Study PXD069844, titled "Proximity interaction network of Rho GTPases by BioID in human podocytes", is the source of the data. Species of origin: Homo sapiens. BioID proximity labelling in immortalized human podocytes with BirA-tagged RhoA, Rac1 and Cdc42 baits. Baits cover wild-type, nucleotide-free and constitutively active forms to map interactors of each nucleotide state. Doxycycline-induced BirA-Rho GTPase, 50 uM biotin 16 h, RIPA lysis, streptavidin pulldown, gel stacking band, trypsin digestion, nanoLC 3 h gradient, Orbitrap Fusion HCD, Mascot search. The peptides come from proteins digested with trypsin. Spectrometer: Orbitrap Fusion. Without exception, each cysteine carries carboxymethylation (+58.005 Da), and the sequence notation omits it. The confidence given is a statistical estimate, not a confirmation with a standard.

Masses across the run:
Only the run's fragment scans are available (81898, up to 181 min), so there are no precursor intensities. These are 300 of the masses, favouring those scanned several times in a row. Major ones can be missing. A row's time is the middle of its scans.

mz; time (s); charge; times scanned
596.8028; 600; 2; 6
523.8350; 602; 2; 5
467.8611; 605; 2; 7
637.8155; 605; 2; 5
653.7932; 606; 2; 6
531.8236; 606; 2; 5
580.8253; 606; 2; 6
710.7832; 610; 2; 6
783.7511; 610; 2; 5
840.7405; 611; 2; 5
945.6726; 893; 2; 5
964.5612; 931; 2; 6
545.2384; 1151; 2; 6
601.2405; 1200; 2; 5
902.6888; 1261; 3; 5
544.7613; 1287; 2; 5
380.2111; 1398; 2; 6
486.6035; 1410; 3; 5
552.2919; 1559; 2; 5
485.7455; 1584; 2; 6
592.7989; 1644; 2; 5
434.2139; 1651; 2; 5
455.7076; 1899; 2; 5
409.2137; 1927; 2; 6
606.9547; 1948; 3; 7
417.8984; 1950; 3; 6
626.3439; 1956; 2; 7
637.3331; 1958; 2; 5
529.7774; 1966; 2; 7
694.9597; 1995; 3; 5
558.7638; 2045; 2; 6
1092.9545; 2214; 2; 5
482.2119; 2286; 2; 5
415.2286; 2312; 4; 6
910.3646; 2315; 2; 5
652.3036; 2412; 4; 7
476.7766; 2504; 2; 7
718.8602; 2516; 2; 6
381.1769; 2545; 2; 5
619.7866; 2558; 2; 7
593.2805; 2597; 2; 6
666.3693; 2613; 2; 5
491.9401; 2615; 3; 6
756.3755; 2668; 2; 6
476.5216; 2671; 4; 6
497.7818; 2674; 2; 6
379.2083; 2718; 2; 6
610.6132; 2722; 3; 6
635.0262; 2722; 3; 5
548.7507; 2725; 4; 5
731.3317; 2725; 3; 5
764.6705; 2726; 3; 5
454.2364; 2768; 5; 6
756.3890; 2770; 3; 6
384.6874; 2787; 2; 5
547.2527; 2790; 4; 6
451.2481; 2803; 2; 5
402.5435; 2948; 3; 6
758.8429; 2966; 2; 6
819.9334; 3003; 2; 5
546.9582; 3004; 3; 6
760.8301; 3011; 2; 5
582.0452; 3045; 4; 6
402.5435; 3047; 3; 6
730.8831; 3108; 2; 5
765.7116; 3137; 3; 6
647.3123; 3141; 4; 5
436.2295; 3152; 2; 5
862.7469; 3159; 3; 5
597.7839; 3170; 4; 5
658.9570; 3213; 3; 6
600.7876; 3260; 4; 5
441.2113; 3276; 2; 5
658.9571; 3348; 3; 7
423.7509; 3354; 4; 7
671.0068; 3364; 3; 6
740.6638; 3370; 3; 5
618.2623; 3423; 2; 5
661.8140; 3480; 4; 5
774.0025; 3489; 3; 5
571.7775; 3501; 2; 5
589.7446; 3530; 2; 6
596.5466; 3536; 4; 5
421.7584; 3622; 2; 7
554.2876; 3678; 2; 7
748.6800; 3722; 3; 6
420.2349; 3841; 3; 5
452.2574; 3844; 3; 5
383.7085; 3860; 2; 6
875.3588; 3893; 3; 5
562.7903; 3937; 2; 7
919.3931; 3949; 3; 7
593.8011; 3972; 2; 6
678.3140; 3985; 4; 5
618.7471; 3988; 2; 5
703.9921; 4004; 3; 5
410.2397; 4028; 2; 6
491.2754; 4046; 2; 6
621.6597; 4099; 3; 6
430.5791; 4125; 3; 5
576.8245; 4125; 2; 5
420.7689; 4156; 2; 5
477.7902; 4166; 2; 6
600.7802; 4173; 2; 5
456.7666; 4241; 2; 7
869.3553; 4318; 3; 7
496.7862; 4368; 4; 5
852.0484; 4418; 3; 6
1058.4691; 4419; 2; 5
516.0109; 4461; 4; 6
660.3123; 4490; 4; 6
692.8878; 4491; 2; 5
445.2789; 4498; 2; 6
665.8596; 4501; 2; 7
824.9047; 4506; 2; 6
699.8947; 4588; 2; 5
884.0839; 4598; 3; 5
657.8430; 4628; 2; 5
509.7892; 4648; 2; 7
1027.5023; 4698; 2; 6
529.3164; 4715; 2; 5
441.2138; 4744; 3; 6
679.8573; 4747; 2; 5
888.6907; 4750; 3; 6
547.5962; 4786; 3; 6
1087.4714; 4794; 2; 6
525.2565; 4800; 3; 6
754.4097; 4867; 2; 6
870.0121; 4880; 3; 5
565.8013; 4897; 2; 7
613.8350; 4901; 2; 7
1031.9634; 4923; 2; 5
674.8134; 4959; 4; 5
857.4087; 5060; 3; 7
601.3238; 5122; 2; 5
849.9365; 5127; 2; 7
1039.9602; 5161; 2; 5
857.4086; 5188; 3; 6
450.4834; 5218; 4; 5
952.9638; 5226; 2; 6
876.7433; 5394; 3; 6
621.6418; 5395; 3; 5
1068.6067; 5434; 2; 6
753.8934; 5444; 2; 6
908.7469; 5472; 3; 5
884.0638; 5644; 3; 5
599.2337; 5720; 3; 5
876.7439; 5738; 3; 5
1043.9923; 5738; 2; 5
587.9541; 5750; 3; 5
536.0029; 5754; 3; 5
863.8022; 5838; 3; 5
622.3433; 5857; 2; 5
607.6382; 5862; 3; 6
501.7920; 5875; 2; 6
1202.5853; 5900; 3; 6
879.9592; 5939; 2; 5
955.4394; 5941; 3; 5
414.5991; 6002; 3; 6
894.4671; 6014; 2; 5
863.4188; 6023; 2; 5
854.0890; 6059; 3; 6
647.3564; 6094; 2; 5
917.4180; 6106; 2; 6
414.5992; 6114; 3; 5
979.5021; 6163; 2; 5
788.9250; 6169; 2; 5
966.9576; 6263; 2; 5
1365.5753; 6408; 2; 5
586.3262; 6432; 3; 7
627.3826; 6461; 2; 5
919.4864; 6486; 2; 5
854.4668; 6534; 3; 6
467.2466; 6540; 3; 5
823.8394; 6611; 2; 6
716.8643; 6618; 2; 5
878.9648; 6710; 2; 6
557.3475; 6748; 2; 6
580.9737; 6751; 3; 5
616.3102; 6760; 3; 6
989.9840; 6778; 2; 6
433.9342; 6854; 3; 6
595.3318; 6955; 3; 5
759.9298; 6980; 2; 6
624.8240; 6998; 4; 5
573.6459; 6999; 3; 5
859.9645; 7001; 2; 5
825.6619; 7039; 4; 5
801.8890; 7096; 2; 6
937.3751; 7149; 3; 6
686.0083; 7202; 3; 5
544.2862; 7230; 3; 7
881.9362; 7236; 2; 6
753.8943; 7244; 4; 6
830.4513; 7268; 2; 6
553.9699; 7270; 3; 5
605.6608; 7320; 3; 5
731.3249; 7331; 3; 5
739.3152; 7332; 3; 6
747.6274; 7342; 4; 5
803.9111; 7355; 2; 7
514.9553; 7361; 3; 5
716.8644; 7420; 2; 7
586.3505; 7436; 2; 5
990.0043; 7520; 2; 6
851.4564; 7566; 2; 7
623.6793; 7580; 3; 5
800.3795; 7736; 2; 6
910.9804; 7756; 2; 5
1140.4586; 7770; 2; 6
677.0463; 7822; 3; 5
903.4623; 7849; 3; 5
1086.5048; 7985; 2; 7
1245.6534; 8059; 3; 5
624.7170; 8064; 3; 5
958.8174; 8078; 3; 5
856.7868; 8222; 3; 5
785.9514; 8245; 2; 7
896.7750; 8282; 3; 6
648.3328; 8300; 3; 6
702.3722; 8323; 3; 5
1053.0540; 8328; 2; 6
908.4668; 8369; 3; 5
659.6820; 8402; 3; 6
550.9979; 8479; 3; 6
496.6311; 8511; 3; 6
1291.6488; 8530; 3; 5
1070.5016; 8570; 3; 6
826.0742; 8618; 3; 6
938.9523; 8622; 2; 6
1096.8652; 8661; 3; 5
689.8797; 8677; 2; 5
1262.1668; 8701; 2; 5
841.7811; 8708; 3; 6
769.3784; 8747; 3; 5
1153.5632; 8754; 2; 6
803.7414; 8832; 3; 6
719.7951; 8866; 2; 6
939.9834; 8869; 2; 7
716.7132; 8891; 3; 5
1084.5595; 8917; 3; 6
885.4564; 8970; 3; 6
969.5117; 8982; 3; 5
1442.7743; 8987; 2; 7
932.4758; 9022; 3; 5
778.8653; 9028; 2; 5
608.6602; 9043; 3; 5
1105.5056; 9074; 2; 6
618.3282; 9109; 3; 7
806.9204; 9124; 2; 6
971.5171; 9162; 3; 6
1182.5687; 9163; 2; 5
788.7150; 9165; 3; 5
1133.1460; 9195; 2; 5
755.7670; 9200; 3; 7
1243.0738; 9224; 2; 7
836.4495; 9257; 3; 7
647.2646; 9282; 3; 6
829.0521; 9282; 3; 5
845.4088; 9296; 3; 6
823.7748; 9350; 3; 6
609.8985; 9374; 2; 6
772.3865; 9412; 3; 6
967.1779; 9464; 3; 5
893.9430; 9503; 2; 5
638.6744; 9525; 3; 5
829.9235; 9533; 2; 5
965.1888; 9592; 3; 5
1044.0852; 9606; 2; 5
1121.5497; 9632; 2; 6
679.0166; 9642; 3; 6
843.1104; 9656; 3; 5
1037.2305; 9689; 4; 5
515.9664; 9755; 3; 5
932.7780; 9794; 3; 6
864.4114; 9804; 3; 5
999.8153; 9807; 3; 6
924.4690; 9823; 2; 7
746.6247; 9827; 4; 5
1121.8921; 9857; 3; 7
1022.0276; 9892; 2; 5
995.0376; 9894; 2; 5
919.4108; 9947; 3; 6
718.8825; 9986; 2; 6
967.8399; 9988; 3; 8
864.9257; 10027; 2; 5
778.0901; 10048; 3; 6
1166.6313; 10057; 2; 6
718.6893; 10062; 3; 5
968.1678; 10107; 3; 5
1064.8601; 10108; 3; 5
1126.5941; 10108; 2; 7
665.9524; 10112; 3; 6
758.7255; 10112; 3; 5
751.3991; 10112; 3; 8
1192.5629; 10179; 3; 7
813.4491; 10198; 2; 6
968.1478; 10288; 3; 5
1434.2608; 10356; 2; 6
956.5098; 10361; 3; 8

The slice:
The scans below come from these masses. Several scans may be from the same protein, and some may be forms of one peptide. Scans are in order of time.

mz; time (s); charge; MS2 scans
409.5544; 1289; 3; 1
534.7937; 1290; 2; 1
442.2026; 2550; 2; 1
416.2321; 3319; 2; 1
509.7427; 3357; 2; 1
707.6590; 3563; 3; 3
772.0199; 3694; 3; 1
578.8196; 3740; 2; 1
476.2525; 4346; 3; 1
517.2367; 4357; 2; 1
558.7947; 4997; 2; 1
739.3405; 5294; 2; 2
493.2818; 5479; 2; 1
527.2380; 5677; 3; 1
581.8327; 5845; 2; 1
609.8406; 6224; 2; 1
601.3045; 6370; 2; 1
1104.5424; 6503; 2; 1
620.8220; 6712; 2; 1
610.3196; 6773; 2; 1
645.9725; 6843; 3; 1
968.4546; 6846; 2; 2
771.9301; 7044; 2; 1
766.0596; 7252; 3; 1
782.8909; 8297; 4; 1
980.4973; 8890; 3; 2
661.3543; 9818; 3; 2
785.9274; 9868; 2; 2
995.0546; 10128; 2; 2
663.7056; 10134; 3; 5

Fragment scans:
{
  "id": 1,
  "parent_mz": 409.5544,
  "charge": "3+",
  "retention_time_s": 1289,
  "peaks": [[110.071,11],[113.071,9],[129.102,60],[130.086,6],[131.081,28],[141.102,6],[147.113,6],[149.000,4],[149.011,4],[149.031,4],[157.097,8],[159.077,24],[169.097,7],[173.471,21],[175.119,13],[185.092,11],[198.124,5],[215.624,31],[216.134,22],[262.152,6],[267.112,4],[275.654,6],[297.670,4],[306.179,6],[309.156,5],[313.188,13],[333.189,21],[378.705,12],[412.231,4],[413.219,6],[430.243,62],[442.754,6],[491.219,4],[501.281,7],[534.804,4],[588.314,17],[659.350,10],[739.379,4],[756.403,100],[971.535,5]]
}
Peak identities:
ion	m/z
y(1)+	175.119
y(2)+	262.152
y(3)+	333.189
y(4)+	430.243
y(4)++	215.624
y(5)+	501.281
y(6)+	588.314
y(7)+	659.350
y(8)+	756.403
y(8)++	378.705
y(9)++	442.754
y(10)+	971.535
b(2)+	159.077
y(4)-H2O+	412.231
y(4)-NH3+	413.219
y(8)-NH3+	739.379
b(6)-H2O++	275.654
a(2)+	131.081
int. PA-CO	141.102
int. SP-CO	157.097
int. PA	169.097
int. SP	185.092
int. SK-H2O	198.124
int. SK	216.134
int. PSK	313.188
Best hit: ASPSKPASAPASR (0.99)

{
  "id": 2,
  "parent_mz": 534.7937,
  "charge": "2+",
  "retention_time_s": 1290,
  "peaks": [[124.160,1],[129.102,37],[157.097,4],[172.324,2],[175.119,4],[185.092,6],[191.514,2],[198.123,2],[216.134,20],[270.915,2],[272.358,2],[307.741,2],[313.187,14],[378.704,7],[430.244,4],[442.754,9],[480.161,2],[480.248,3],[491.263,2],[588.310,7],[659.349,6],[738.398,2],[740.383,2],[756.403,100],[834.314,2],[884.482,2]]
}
Relative to scan 1, the neutral mass is about 158.07 Da lighter. Recurring here: that scan's y(1)+, y(4)+, y(6)+, y(7)+, y(8)+, y(8)++ and y(9)++.
Peak identities:
ion	m/z
y(1)+	175.119
y(4)+	430.244
y(6)+	588.310
y(7)+	659.349
y(8)+	756.403
y(8)++	378.704
y(9)+	884.482
y(9)++	442.754
b(2)+	185.092
b(3)+	313.187
y(8)-H2O+	738.398
a(2)+	157.097
int. SK-H2O	198.123
int. SK	216.134
Best hit: PSKPASAPASR (0.99)

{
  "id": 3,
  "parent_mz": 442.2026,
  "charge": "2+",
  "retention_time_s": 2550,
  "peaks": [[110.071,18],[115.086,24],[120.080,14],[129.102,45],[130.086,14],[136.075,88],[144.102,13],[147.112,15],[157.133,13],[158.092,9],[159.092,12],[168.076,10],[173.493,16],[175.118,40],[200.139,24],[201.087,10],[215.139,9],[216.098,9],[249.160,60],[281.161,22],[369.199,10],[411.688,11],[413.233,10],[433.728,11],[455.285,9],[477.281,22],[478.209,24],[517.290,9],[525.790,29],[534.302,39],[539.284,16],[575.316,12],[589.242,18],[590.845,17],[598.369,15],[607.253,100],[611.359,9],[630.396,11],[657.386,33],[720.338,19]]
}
Peak identities:
ion	m/z
y(1)+	175.118
y(4)+	478.209
y(5)+	607.253
y(6)+	720.338
y(1)-NH3+	158.092
y(5)-H2O+	589.242
a(2)+	249.160
int. EA	201.087
imm(Y)	136.075
Best hit: YIEACAR (0.99)

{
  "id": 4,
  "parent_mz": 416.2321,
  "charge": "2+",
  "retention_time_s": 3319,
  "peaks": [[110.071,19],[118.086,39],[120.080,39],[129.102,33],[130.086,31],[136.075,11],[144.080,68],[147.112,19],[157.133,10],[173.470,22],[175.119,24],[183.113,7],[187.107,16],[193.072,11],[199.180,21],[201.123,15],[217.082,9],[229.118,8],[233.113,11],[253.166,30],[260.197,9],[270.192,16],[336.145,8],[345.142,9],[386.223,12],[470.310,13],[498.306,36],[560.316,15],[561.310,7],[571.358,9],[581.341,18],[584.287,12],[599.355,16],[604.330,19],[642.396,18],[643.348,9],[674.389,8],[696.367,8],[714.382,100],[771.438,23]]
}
Peak identities:
ion	m/z
y(1)+	118.086
y(2)+	233.113
b(2)+	270.192
b(4)+	498.306
b(5)+	599.355
b(6)+	714.382
b(2)-NH3+	253.166
b(5)-H2O+	581.341
b(6)-H2O+	696.367
a(4)+	470.310
a(5)+	571.358
Best hit: LRVETDV (0.98)

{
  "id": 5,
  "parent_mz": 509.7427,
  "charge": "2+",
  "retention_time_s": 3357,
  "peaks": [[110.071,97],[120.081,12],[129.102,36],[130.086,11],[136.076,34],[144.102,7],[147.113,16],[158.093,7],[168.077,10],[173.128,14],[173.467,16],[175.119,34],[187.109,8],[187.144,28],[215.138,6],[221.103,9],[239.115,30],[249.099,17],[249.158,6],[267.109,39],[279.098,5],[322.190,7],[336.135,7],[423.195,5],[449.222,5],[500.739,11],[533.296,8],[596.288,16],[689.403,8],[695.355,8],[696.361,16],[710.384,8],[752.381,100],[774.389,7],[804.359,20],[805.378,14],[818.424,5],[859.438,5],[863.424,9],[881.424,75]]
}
Peak identities:
ion	m/z
y(1)+	175.119
y(2)+	336.135
y(3)+	449.222
y(4)+	596.288
y(5)+	695.355
y(6)+	752.381
y(7)+	881.424
b(2)+	267.109
b(4)+	423.195
y(1)-NH3+	158.093
y(7)-H2O+	863.424
b(2)-H2O+	249.099
a(2)+	239.115
prec-H2O++	500.739
imm(H)	110.071
imm(F)	120.081
Best hit: HEGVFICR (0.99)

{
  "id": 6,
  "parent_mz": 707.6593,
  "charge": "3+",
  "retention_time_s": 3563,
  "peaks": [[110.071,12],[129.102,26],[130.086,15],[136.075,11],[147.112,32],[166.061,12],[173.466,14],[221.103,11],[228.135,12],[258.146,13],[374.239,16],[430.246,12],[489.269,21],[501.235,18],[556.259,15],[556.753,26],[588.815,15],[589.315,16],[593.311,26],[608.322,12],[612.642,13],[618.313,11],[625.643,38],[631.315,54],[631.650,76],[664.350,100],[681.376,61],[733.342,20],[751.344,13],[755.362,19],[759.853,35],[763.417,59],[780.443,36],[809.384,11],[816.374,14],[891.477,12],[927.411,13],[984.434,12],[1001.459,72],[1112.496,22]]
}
Peak identities:
ion	m/z
y(7)+	927.411
y(8)+	984.434
y(9)+	1112.496
y(9)++	556.753
b(2)+	258.146
Best hit: EKPLEEPDAQGRASEDRR with a calcium ion in place of two protons (+37.947 Da) (unlocalised) (0.40)

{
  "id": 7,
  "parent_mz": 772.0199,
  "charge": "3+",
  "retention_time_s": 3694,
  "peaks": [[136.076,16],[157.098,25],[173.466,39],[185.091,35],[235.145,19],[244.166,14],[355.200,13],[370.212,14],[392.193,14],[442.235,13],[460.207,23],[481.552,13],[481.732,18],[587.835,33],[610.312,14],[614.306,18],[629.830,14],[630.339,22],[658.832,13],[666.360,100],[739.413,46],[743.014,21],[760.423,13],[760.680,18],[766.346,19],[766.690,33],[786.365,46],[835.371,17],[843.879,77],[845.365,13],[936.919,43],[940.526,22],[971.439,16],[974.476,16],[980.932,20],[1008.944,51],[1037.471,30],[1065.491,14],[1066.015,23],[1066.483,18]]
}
Peak identities:
ion	m/z
y(2)+	244.166
y(20)++	786.365
y(21)++	843.879
y(22)++	936.919
y(24)++	1008.944
y(25)++	1065.491
y(26)+++	743.014
b(2)+	185.091
b(4)+	355.200
b(5)+	442.235
y(4)-H2O+	370.212
y(21)-NH3++	835.371
y(23)-H2O++	971.439
a(2)+	157.098
prec-NH3+++	766.346
Best hit: SPLGSWN[Deamidated]GSGSGGGGGGGGGRPEGSPK (0.90)

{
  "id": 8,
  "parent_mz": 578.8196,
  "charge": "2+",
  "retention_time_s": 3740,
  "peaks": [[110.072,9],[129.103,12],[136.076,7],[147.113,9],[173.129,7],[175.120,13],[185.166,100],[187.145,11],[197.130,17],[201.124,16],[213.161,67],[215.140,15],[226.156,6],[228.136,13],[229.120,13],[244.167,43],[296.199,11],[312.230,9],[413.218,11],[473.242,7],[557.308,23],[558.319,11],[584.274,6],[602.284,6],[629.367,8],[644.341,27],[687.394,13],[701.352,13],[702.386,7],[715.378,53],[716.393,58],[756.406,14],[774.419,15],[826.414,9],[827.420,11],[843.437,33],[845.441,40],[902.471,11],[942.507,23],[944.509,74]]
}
Peak identities:
ion	m/z
y(1)+	175.120
y(5)+	557.308
y(6)+	644.341
y(7)+	715.378
y(8)+	843.437
y(9)+	942.507
b(2)+	215.140
y(8)-NH3+	826.414
y(8)-H2O++	413.218
b(2)-H2O+	197.130
b(3)-H2O+	296.199
a(2)+	187.145
Best hit: ITVQASPGLDR (0.99)
Probable co-eluting peptide: VIVESASNIPK/2 at m/z 578.83, with y(1)+ 147.113, b(2)+ 213.161, y(2)+ 244.167, b(3)+ 312.230, y(6)+ 629.367, y(8)+ 845.441, y(9)+ 944.509

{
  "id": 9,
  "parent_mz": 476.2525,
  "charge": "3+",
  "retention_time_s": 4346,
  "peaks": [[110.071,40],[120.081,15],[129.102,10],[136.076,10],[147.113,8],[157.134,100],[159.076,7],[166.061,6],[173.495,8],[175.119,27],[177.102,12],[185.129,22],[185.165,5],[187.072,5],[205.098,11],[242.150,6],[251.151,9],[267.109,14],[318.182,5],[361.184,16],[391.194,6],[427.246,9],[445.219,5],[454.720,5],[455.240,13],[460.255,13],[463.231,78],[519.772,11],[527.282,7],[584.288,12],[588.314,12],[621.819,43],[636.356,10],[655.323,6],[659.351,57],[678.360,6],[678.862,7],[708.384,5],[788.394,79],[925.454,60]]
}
Peak identities:
ion	m/z
y(1)+	175.119
y(3)+	361.184
y(4)+	460.255
y(5)+	588.314
y(6)+	659.351
y(7)+	788.394
y(8)+	925.454
y(8)++	463.231
y(9)++	519.772
y(11)++	621.819
y(12)++	678.360
b(2)+	185.129
b(3)+	242.150
y(8)-NH3++	454.720
a(2)+	157.134
int. GE-CO	159.076
int. GF-CO	177.102
int. GE	187.072
int. GF	205.098
int. IH	251.151
int. HE	267.109
int. LGF	318.182
int. GFIH	455.240
imm(H)	110.071
imm(F)	120.081
y(12)++ M+1	678.862
Best hit: ALGFIHEAQVGER (0.99)

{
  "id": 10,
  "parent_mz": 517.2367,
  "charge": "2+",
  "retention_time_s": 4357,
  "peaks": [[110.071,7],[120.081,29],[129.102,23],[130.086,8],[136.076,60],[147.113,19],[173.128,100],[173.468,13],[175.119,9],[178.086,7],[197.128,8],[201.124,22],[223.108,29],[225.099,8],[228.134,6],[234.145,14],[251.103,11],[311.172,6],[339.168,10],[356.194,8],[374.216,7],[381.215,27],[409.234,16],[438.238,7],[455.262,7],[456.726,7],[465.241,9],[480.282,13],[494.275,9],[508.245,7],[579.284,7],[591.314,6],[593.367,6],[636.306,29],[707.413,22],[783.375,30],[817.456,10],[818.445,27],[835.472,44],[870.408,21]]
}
Peak identities:
ion	m/z
y(1)+	147.113
y(4)+	508.245
y(5)+	579.284
y(6)+	636.306
y(7)+	783.375
y(8)+	870.408
b(2)+	251.103
y(1)-H2O+	129.102
y(1)-NH3+	130.086
a(2)+	223.108
imm(F)	120.081
imm(Y)	136.076
Best hit: YSFGATCVK (0.99)

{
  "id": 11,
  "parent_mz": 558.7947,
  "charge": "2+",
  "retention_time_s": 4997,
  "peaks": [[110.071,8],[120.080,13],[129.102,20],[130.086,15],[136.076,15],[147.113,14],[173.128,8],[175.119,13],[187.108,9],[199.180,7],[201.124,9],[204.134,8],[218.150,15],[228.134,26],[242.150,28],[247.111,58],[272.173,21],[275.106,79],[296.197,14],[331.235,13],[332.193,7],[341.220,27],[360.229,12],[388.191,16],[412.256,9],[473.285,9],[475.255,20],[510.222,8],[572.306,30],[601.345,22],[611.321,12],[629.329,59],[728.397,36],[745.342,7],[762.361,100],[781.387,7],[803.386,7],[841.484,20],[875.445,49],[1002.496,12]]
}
Peak identities:
ion	m/z
y(1)+	175.119
y(4)+	473.285
y(5)+	601.345
y(6)+	762.361
y(7)+	875.445
b(3)+	242.150
y(6)-NH3+	745.342
int. IIC	388.191
Best hit: AGIICQLNAR (0.99)

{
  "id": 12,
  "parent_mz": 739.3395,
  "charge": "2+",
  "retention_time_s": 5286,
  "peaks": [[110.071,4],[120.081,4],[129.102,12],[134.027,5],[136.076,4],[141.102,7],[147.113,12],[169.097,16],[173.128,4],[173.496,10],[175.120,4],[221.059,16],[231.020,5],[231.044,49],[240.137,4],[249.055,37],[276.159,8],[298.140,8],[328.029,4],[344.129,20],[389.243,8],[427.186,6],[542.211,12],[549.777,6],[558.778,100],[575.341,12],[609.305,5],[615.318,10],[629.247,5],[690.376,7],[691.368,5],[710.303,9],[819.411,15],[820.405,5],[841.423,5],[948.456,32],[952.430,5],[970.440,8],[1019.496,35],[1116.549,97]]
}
Peak identities:
ion	m/z
y(1)+	147.113
y(2)+	276.159
y(3)+	389.243
y(5)+	575.341
y(6)+	690.376
y(7)+	819.411
y(8)+	948.456
y(9)+	1019.496
y(10)+	1116.549
y(10)++	558.778
y(11)++	615.318
b(2)+	249.055
y(1)-H2O+	129.102
y(10)-H2O++	549.777
b(2)-H2O+	231.044
b(3)-H2O+	344.129
a(1)+	134.027
a(2)+	221.059
int. PA-CO	141.102
int. PA	169.097
int. PAE	298.140
int. PAEE	427.186
int. PAEED	542.211
int. PAEEDS	629.247
Best hit: CSLPAEEDSVLEK (0.99)

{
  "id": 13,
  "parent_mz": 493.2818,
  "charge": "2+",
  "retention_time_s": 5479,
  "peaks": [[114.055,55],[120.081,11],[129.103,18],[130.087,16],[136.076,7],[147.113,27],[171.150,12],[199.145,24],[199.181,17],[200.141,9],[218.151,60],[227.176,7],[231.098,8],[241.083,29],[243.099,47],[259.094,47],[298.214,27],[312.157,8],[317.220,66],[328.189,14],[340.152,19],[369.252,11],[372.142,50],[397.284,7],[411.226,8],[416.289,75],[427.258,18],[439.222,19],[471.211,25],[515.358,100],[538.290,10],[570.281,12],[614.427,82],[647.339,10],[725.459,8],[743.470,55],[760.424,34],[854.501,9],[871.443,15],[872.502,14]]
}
Peak identities:
ion	m/z
y(1)+	147.113
y(2)+	218.151
y(3)+	317.220
y(4)+	416.289
y(5)+	515.358
y(6)+	614.427
y(7)+	743.470
b(1)+	114.055
b(2)+	243.099
b(3)+	372.142
b(4)+	471.211
b(5)+	570.281
y(1)-H2O+	129.103
y(1)-NH3+	130.087
y(2)-H2O+	200.141
y(7)-H2O+	725.459
y(8)-H2O+	854.501
int. VV-CO	171.150
int. VV	199.145
int. EE-CO	231.098
int. EE-H2O	241.083
int. EE	259.094
int. VVV	298.214
int. EVV	328.189
int. VVVA	369.252
int. VVVV	397.284
int. EVVV	427.258
Best hit: [Acetyl]-AEEVVVVAK (0.99)

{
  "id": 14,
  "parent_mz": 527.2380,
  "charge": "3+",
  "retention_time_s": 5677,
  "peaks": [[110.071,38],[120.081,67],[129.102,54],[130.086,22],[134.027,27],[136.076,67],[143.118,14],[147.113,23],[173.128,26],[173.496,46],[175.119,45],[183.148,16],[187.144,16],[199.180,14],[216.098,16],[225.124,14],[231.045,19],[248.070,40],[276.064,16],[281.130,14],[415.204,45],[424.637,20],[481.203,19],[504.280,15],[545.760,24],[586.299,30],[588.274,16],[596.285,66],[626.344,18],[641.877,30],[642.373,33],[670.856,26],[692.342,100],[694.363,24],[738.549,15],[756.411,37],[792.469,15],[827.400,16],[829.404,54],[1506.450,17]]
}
Peak identities:
ion	m/z
y(1)+	175.119
y(4)+	504.280
y(6)+	692.342
y(7)+	829.404
y(7)++	415.204
y(9)++	545.760
y(10)++	596.285
b(2)+	276.064
a(2)+	248.070
int. TN	216.098
imm(H)	110.071
imm(F)	120.081
Best hit: NCLTNFHGMDLTR (0.99)

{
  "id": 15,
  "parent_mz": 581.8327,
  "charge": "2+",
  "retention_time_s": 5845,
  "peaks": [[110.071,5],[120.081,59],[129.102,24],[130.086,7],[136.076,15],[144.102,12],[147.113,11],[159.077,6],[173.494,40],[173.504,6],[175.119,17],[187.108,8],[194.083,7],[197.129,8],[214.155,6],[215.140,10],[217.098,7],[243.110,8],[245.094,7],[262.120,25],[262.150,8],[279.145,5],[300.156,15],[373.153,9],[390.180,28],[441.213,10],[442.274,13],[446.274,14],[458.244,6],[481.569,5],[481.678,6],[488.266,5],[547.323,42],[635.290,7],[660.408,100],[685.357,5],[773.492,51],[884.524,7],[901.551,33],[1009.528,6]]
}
Peak identities:
ion	m/z
y(1)+	175.119
y(2)+	262.150
y(4)+	446.274
y(5)+	547.323
y(6)+	660.408
y(7)+	773.492
y(8)+	901.551
b(2)+	262.120
b(3)+	390.180
y(8)-NH3+	884.524
y(8)-H2O++	442.274
b(2)-NH3+	245.094
b(3)-NH3+	373.153
int. LT-H2O	197.129
int. LT	215.140
int. NQ	243.110
imm(F)	120.081
Best hit: FNQILTALSR (0.99)

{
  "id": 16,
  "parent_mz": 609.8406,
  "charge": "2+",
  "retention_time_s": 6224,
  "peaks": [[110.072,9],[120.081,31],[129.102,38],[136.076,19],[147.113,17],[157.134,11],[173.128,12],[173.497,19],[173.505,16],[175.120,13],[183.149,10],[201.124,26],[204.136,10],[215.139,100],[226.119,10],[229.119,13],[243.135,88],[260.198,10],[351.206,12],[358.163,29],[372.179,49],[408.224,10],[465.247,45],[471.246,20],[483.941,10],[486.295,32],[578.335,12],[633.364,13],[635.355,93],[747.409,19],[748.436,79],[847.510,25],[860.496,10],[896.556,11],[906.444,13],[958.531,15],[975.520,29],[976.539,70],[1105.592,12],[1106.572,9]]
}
Peak identities:
ion	m/z
y(1)+	147.113
y(2)+	204.136
y(3)+	351.206
y(4)+	408.224
y(5)+	465.247
y(6)+	578.335
y(7)+	635.355
y(8)+	748.436
y(9)+	847.510
y(10)+	976.539
y(11)+	1105.592
b(2)+	243.135
b(3)+	372.179
b(4)+	471.246
y(1)-H2O+	129.102
y(10)-H2O+	958.531
a(2)+	215.139
int. EV-CO	201.124
int. EV	229.119
int. EEV	358.163
imm(F)	120.081
Best hit: LEEVIGIGGFGK (0.99)

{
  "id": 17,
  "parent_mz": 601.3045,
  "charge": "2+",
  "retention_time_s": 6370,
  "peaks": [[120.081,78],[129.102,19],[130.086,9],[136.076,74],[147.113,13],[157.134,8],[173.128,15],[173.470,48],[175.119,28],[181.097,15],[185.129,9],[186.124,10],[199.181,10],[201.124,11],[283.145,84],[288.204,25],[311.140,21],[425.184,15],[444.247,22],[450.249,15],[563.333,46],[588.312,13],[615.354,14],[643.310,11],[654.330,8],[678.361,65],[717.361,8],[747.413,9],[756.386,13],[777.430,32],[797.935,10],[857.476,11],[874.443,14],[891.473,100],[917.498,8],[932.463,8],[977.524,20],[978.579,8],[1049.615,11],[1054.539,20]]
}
Peak identities:
ion	m/z
y(1)+	175.119
y(3)+	450.249
y(4)+	563.333
y(5)+	678.361
y(6)+	777.430
y(7)+	891.473
y(8)+	1054.539
b(2)+	311.140
b(3)+	425.184
y(7)-NH3+	874.443
a(2)+	283.145
imm(F)	120.081
imm(Y)	136.076
Best hit: FYNVDLFQR (0.99)

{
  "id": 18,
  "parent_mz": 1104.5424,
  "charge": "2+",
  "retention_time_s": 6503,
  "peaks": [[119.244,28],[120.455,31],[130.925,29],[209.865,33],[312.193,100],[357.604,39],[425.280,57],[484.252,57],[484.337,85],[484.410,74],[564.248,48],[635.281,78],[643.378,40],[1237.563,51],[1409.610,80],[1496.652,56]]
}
Peak identities:
ion	m/z
y(4)+	564.248
y(5)+	635.281
y(11)+	1237.563
y(13)+	1409.610
y(14)+	1496.652
b(3)+	312.193
b(4)+	425.280
Best hit: TPLLSSLSATSNNSTVACIDR (0.90)

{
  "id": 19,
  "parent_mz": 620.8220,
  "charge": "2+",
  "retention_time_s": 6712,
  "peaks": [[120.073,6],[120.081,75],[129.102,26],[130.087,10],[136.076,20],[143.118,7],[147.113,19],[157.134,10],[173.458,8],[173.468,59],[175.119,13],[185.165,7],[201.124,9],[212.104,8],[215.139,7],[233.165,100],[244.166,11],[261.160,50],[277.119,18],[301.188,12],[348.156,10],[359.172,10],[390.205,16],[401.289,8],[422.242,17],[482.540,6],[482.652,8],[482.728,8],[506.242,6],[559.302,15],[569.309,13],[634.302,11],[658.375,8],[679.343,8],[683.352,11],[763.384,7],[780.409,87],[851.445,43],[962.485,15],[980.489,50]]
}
Peak identities:
ion	m/z
y(1)+	147.113
y(3)+	422.242
y(4)+	569.309
y(5)+	683.352
y(6)+	780.409
y(7)+	851.445
y(8)+	980.489
b(2)+	261.160
b(3)+	390.205
y(1)-H2O+	129.102
y(1)-NH3+	130.087
y(6)-NH3+	763.384
y(8)-H2O+	962.485
a(2)+	233.165
int. PN	212.104
int. FE	277.119
int. FEA	348.156
int. PNF	359.172
int. PNFF	506.242
int. PNFFQ	634.302
imm(F)	120.081
Best hit: LFEAPNFFQK (0.99)

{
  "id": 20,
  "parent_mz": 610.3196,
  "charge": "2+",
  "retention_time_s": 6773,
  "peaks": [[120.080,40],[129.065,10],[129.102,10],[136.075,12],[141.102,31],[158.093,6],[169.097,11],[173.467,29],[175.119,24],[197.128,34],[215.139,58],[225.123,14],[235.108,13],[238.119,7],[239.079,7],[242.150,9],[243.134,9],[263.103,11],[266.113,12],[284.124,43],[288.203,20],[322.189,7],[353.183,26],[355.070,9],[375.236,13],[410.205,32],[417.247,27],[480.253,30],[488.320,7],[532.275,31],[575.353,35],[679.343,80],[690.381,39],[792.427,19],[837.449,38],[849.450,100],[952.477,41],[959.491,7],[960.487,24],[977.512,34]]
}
Peak identities:
ion	m/z
y(1)+	175.119
y(2)+	288.203
y(3)+	417.247
y(4)+	532.275
y(5)+	679.343
y(6)+	792.427
y(7)+	849.450
y(8)+	977.512
b(2)+	243.134
y(1)-NH3+	158.093
y(8)-H2O+	959.491
y(8)-NH3+	960.487
y(8)-H2O++	480.253
b(2)-H2O+	225.123
b(3)-H2O+	353.183
b(4)-H2O+	410.205
a(2)+	215.139
int. FD-CO	235.108
int. IQ	242.150
int. FD	263.103
imm(F)	120.080
Best hit: EIQGLFDELR (0.99)

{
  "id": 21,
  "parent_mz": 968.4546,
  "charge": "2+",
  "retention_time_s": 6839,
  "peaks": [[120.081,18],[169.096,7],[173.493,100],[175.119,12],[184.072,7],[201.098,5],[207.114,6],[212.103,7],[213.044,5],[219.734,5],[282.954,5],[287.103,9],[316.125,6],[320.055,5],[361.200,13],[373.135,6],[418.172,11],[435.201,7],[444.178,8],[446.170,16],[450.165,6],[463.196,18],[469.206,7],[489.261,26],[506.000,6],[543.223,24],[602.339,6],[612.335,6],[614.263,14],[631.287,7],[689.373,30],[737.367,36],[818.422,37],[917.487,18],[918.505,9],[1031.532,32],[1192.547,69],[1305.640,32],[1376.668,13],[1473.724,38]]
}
Peak identities:
ion	m/z
y(1)+	175.119
y(2)+	361.200
y(3)+	489.261
y(4)+	602.339
y(5)+	689.373
y(6)+	818.422
y(7)+	917.487
y(8)+	1031.532
y(9)+	1192.547
y(10)+	1305.640
y(11)+	1376.668
y(12)+	1473.724
y(12)++	737.367
b(4)+	463.196
b(6)+	631.287
b(4)-NH3+	446.170
b(5)-NH3+	543.223
b(6)-NH3+	614.263
a(2)+	207.114
a(4)+	435.201
int. NP	212.103
int. SNN	316.125
imm(F)	120.081
Best hit: FSNNPALCNVESIQWR (0.99)

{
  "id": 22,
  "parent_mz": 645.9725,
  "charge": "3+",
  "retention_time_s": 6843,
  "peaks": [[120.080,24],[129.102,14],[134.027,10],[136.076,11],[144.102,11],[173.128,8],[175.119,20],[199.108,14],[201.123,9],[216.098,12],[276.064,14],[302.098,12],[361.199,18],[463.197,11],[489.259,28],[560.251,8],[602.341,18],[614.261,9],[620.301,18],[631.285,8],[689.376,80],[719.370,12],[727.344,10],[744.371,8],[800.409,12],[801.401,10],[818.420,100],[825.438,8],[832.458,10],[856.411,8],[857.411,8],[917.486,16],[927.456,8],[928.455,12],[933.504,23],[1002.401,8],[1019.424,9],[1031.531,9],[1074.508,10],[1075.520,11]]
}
Same neutral mass as scan 21, in a different charge state and at about the same time. Shared peaks include scan 21's y(1)+, y(2)+, y(3)+, y(4)+, y(5)+, y(6)+, y(7)+ and y(8)+.
Peak identities:
ion	m/z
y(1)+	175.119
y(2)+	361.199
y(3)+	489.259
y(4)+	602.341
y(5)+	689.376
y(6)+	818.420
y(7)+	917.486
y(8)+	1031.531
b(4)+	463.197
b(5)+	560.251
b(6)+	631.285
b(7)+	744.371
b(9)+	1019.424
y(6)-H2O+	800.409
y(6)-NH3+	801.401
b(6)-NH3+	614.261
b(7)-NH3+	727.344
b(9)-NH3+	1002.401
int. SI-CO	173.128
int. SI	201.123
int. CN	276.064
imm(F)	120.080
Best hit: FSNNPALCNVESIQWR (0.99)

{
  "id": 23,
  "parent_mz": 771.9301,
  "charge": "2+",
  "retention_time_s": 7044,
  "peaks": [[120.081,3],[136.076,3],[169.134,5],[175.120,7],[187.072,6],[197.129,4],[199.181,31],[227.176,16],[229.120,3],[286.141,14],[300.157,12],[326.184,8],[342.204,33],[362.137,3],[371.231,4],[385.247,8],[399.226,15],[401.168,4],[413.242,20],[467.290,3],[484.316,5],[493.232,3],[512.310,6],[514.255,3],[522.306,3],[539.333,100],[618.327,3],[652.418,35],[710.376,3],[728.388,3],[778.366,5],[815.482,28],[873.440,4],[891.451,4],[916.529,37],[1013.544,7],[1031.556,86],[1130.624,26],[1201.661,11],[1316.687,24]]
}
Peak identities:
ion	m/z
y(1)+	175.120
y(5)+	539.333
y(6)+	652.418
y(7)+	815.482
y(8)+	916.529
y(9)+	1031.556
y(10)+	1130.624
y(11)+	1201.661
y(12)+	1316.687
b(2)+	227.176
b(3)+	342.204
b(4)+	413.242
b(5)+	512.310
b(7)+	728.388
b(8)+	891.451
y(3)-NH3+	326.184
y(5)-NH3+	522.306
y(9)-H2O+	1013.544
b(7)-H2O+	710.376
b(8)-H2O+	873.440
a(2)+	199.181
a(4)+	385.247
a(5)+	484.316
int. PV-CO	169.134
int. DA	187.072
int. PV	197.129
int. LD	229.120
int. DAV	286.141
int. LDA	300.157
int. LDAV	399.226
int. DAVD	401.168
int. DTYI	493.232
imm(Y)	136.076
Best hit: LLDAVDTYIPVPAR (0.99)

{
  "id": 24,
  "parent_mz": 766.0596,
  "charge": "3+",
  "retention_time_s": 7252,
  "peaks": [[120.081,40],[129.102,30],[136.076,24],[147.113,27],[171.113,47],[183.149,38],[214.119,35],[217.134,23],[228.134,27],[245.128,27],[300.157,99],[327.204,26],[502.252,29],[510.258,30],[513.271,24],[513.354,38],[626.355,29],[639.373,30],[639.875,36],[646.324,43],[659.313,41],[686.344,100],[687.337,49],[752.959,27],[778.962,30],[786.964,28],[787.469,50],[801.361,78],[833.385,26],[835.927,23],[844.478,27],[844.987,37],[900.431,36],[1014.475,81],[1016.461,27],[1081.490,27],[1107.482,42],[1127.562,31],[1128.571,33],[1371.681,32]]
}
Peak identities:
ion	m/z
y(1)+	147.113
y(6)+	801.361
y(7)+	900.431
y(8)+	1014.475
y(9)+	1127.562
y(11)+	1371.681
y(11)++	686.344
y(14)++	835.927
b(2)+	171.113
b(3)+	300.157
b(6)+	626.355
y(1)-H2O+	129.102
b(5)-NH3+	510.258
int. NV	214.119
int. PF-CO	217.134
int. IN	228.134
int. PF	245.128
int. INV	327.204
imm(F)	120.081
y(9)+ M+1	1128.571
Best hit: LGEINVIGEPFLNVNCEHIK (0.90)

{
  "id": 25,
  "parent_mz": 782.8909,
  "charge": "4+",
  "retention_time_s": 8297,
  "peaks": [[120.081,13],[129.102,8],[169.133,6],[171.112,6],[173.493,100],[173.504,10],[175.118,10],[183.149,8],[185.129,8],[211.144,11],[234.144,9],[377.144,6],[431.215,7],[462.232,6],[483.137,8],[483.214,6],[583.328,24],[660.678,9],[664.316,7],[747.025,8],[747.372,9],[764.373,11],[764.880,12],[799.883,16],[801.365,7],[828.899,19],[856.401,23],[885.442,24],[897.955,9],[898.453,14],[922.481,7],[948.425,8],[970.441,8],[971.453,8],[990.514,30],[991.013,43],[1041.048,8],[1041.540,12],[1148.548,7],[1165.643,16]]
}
Peak identities:
ion	m/z
y(2)+	234.144
y(11)++	664.316
y(13)++	764.373
y(14)++	828.899
y(15)++	885.442
y(17)++	990.514
y(17)+++	660.678
y(18)++	1041.048
b(7)+	801.365
b(8)+	948.425
b(10)+	1148.548
y(1)-H2O+	129.102
imm(F)	120.081
y(13)++ M+1	764.880
y(17)++ M+1	991.013
Best hit: GQWDKGEFVTPLLETVSSFRPNEFESK at M+1 (0.90)

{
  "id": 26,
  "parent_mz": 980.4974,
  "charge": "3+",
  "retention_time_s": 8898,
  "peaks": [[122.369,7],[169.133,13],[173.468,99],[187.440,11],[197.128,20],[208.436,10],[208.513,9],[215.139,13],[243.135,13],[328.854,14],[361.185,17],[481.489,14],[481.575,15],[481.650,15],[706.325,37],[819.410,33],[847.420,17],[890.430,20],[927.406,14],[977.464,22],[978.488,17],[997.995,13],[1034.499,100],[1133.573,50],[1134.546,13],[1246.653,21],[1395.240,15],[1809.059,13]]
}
Peak identities:
ion	m/z
y(3)+	361.185
y(6)+	706.325
y(7)+	819.410
y(8)+	890.430
y(9)+	977.464
y(10)+	1034.499
y(11)+	1133.573
y(12)+	1246.653
b(2)+	243.135
b(15)++	847.420
a(2)+	215.139
int. PV-CO	169.133
int. PV	197.128
Best hit: ELLTEFGYKGEETPVIVGSALCALEGR (0.90)

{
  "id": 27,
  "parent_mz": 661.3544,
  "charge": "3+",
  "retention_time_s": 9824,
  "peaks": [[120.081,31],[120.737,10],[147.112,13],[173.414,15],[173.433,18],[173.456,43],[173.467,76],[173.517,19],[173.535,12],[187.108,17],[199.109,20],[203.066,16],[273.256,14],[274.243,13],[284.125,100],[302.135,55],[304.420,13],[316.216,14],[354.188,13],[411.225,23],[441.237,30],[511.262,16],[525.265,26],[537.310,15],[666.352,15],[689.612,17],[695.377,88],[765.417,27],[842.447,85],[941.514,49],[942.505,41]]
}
Peak identities:
ion	m/z
y(1)+	147.112
y(3)+	411.225
y(4)+	525.265
y(6)+	695.377
y(7)+	842.447
y(8)+	941.514
b(2)+	203.066
b(3)+	302.135
b(3)-H2O+	284.125
int. SV	187.108
int. PT	199.109
int. PTLE	441.237
imm(F)	120.081
Best hit: DSVIPTLESVVFGINYTK (0.90)

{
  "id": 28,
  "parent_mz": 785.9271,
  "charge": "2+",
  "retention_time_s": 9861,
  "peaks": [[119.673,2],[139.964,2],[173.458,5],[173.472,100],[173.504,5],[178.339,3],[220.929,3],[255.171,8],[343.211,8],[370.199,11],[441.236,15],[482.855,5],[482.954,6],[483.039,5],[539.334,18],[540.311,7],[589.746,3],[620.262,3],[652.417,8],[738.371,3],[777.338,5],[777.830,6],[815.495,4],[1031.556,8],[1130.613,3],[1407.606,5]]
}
Relative to scan 23, the neutral mass is about 27.99 Da heavier. The peaks in common include that scan's y(5)+, y(6)+, y(9)+ and y(10)+. Shifted by that mass: that scan's b(2)+ to 255.171, b(3)+ to 370.199, b(4)+ to 441.236, b(5)+ to 540.311.
Peak identities:
ion	m/z
y(3)+	343.211
y(5)+	539.334
y(6)+	652.417
y(9)+	1031.556
y(10)+	1130.613
b(2)+	255.171
b(3)+	370.199
b(4)+	441.236
b(5)+	540.311
b(7)-H2O+	738.371
Best hit: [Formyl]-LLDAVDTYIPVPAR (0.90)

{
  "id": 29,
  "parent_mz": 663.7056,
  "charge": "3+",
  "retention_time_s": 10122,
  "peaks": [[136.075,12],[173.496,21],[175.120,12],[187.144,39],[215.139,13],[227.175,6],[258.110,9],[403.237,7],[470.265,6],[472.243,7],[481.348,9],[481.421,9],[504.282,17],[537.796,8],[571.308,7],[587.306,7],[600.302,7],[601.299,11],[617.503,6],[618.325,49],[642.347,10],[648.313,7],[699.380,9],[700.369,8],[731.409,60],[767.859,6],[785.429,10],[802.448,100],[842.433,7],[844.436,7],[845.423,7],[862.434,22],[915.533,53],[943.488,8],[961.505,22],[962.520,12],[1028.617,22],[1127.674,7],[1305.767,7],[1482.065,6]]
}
Peak identities:
ion	m/z
y(1)+	175.120
y(3)+	403.237
y(4)+	504.282
y(5)+	618.325
y(6)+	731.409
y(7)+	802.448
y(8)+	915.533
y(9)+	1028.617
y(10)+	1127.674
b(2)+	215.139
b(4)+	472.243
b(5)+	571.308
b(6)+	642.347
b(7)+	699.380
b(8)+	862.434
b(9)+	961.505
y(5)-NH3+	601.299
y(7)-NH3+	785.429
b(8)-H2O+	844.436
b(9)-H2O+	943.488
a(2)+	187.144
int. LI	227.175
int. QE	258.110
int. IQEV	470.265
imm(Y)	136.075
Best hit: TIQEVAGYVLIALNTVER (0.99)

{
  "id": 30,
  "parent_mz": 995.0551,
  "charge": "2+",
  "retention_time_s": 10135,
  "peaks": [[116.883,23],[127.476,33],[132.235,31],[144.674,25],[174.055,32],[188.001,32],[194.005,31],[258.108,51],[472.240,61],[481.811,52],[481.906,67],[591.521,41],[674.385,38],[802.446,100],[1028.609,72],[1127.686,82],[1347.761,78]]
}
The same neutral mass as scan 29, in a different charge state and at about the same time. Shared peaks include scan 29's b(4)+, y(7)+, y(9)+ and y(10)+.
Peak identities:
ion	m/z
y(7)+	802.446
y(9)+	1028.609
y(10)+	1127.686
y(12)+	1347.761
y(12)++	674.385
b(4)+	472.240
int. QE	258.108
Best hit: TIQEVAGYVLIALNTVER (0.90)

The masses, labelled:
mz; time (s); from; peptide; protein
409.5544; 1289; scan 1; ASPSKPASAPASR; MAP4
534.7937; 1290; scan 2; PSKPASAPASR; MAP4
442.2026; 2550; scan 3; YIEACAR; UGDH
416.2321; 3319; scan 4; LRVETDV; ARHGEF16
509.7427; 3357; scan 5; HEGVFICR; FBL
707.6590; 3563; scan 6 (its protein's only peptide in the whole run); EKPLEEPDAQGRASEDRR + a calcium ion in place of two protons (+37.947 Da) (site open) (only a guess); DIDO1, if the peptide is right (rests on one peptide)
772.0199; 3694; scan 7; SPLGSWN[Deamidated]GSGSGGGGGGGGGRPEGSPK; MAP3K11
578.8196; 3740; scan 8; ITVQASPGLDR; MAP3K11
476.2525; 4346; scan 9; ALGFIHEAQVGER; AMIGO2
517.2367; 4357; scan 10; YSFGATCVK; EGFR
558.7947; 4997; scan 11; AGIICQLNAR; MCM4
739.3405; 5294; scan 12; CSLPAEEDSVLEK; MAP4
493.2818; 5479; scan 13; [Acetyl]-AEEVVVVAK; NCK1
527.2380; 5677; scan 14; NCLTNFHGMDLTR; RPS3A
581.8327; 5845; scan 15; FNQILTALSR; BCAR3
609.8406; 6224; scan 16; LEEVIGIGGFGK; MAP3K11
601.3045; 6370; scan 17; FYNVDLFQR; FAM135A (or a close relative)
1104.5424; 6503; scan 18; TPLLSSLSATSNNSTVACIDR; EGFR
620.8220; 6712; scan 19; LFEAPNFFQK; PAPOLA
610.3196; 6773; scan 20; EIQGLFDELR; MAP3K11
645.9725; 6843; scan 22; FSNNPALCNVESIQWR; EGFR
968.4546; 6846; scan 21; FSNNPALCNVESIQWR; EGFR
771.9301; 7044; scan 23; LLDAVDTYIPVPAR; TUFM
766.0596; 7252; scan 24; LGEINVIGEPFLNVNCEHIK; MCM4
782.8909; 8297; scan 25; GQWDKGEFVTPLLETVSSFRPNEFESK at M+1; BCAR3
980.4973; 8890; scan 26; ELLTEFGYKGEETPVIVGSALCALEGR; TUFM
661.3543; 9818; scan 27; DSVIPTLESVVFGINYTK; FAM135A
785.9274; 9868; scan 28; [Formyl]-LLDAVDTYIPVPAR; TUFM
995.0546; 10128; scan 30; TIQEVAGYVLIALNTVER; EGFR
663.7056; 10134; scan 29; TIQEVAGYVLIALNTVER; EGFR

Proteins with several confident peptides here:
- Scans 1, 2 and 12: 3 peptides of Microtubule-associated protein 4 (MAP4, P27816). These scans cover residues 635-647 and 786-798 of its 1152 residues.
- Scans 7, 8, 16 and 20: 4 peptides of Mitogen-activated protein kinase kinase kinase 11 (MAP3K11, Q16584). These scans cover residues 11-37, 119-130, 402-411 and 502-512 of its 847 residues.
- Scans 10, 18, 21, 22, 29 and 30: 4 peptides of Epidermal growth factor receptor (EGFR, P00533). These scans cover residues 81-98, 150-165, 285-293 and 1032-1052 of its 1210 residues.
- Scans 11 and 24: 2 peptides of DNA replication licensing factor MCM4 (MCM4, P33991). These scans cover residues 197-216 and 601-610 of its 863 residues.
- Scans 15 and 25: 2 peptides of Breast cancer anti-estrogen resistance protein 3 (BCAR3, O75815). These scans cover residues 497-523 and 804-813 of its 825 residues.
- Scans 17 and 27: 2 peptides of Protein FAM135A (FAM135A, Q9P2D6). These scans cover residues 17-25 and 201-218 of its 1515 residues. 1 of the peptides could also come from a close relative.
- Scans 23, 26 and 28: 2 peptides of Elongation factor Tu, mitochondrial (TUFM, P49411). These scans cover residues 204-230 and 242-255 of its 455 residues.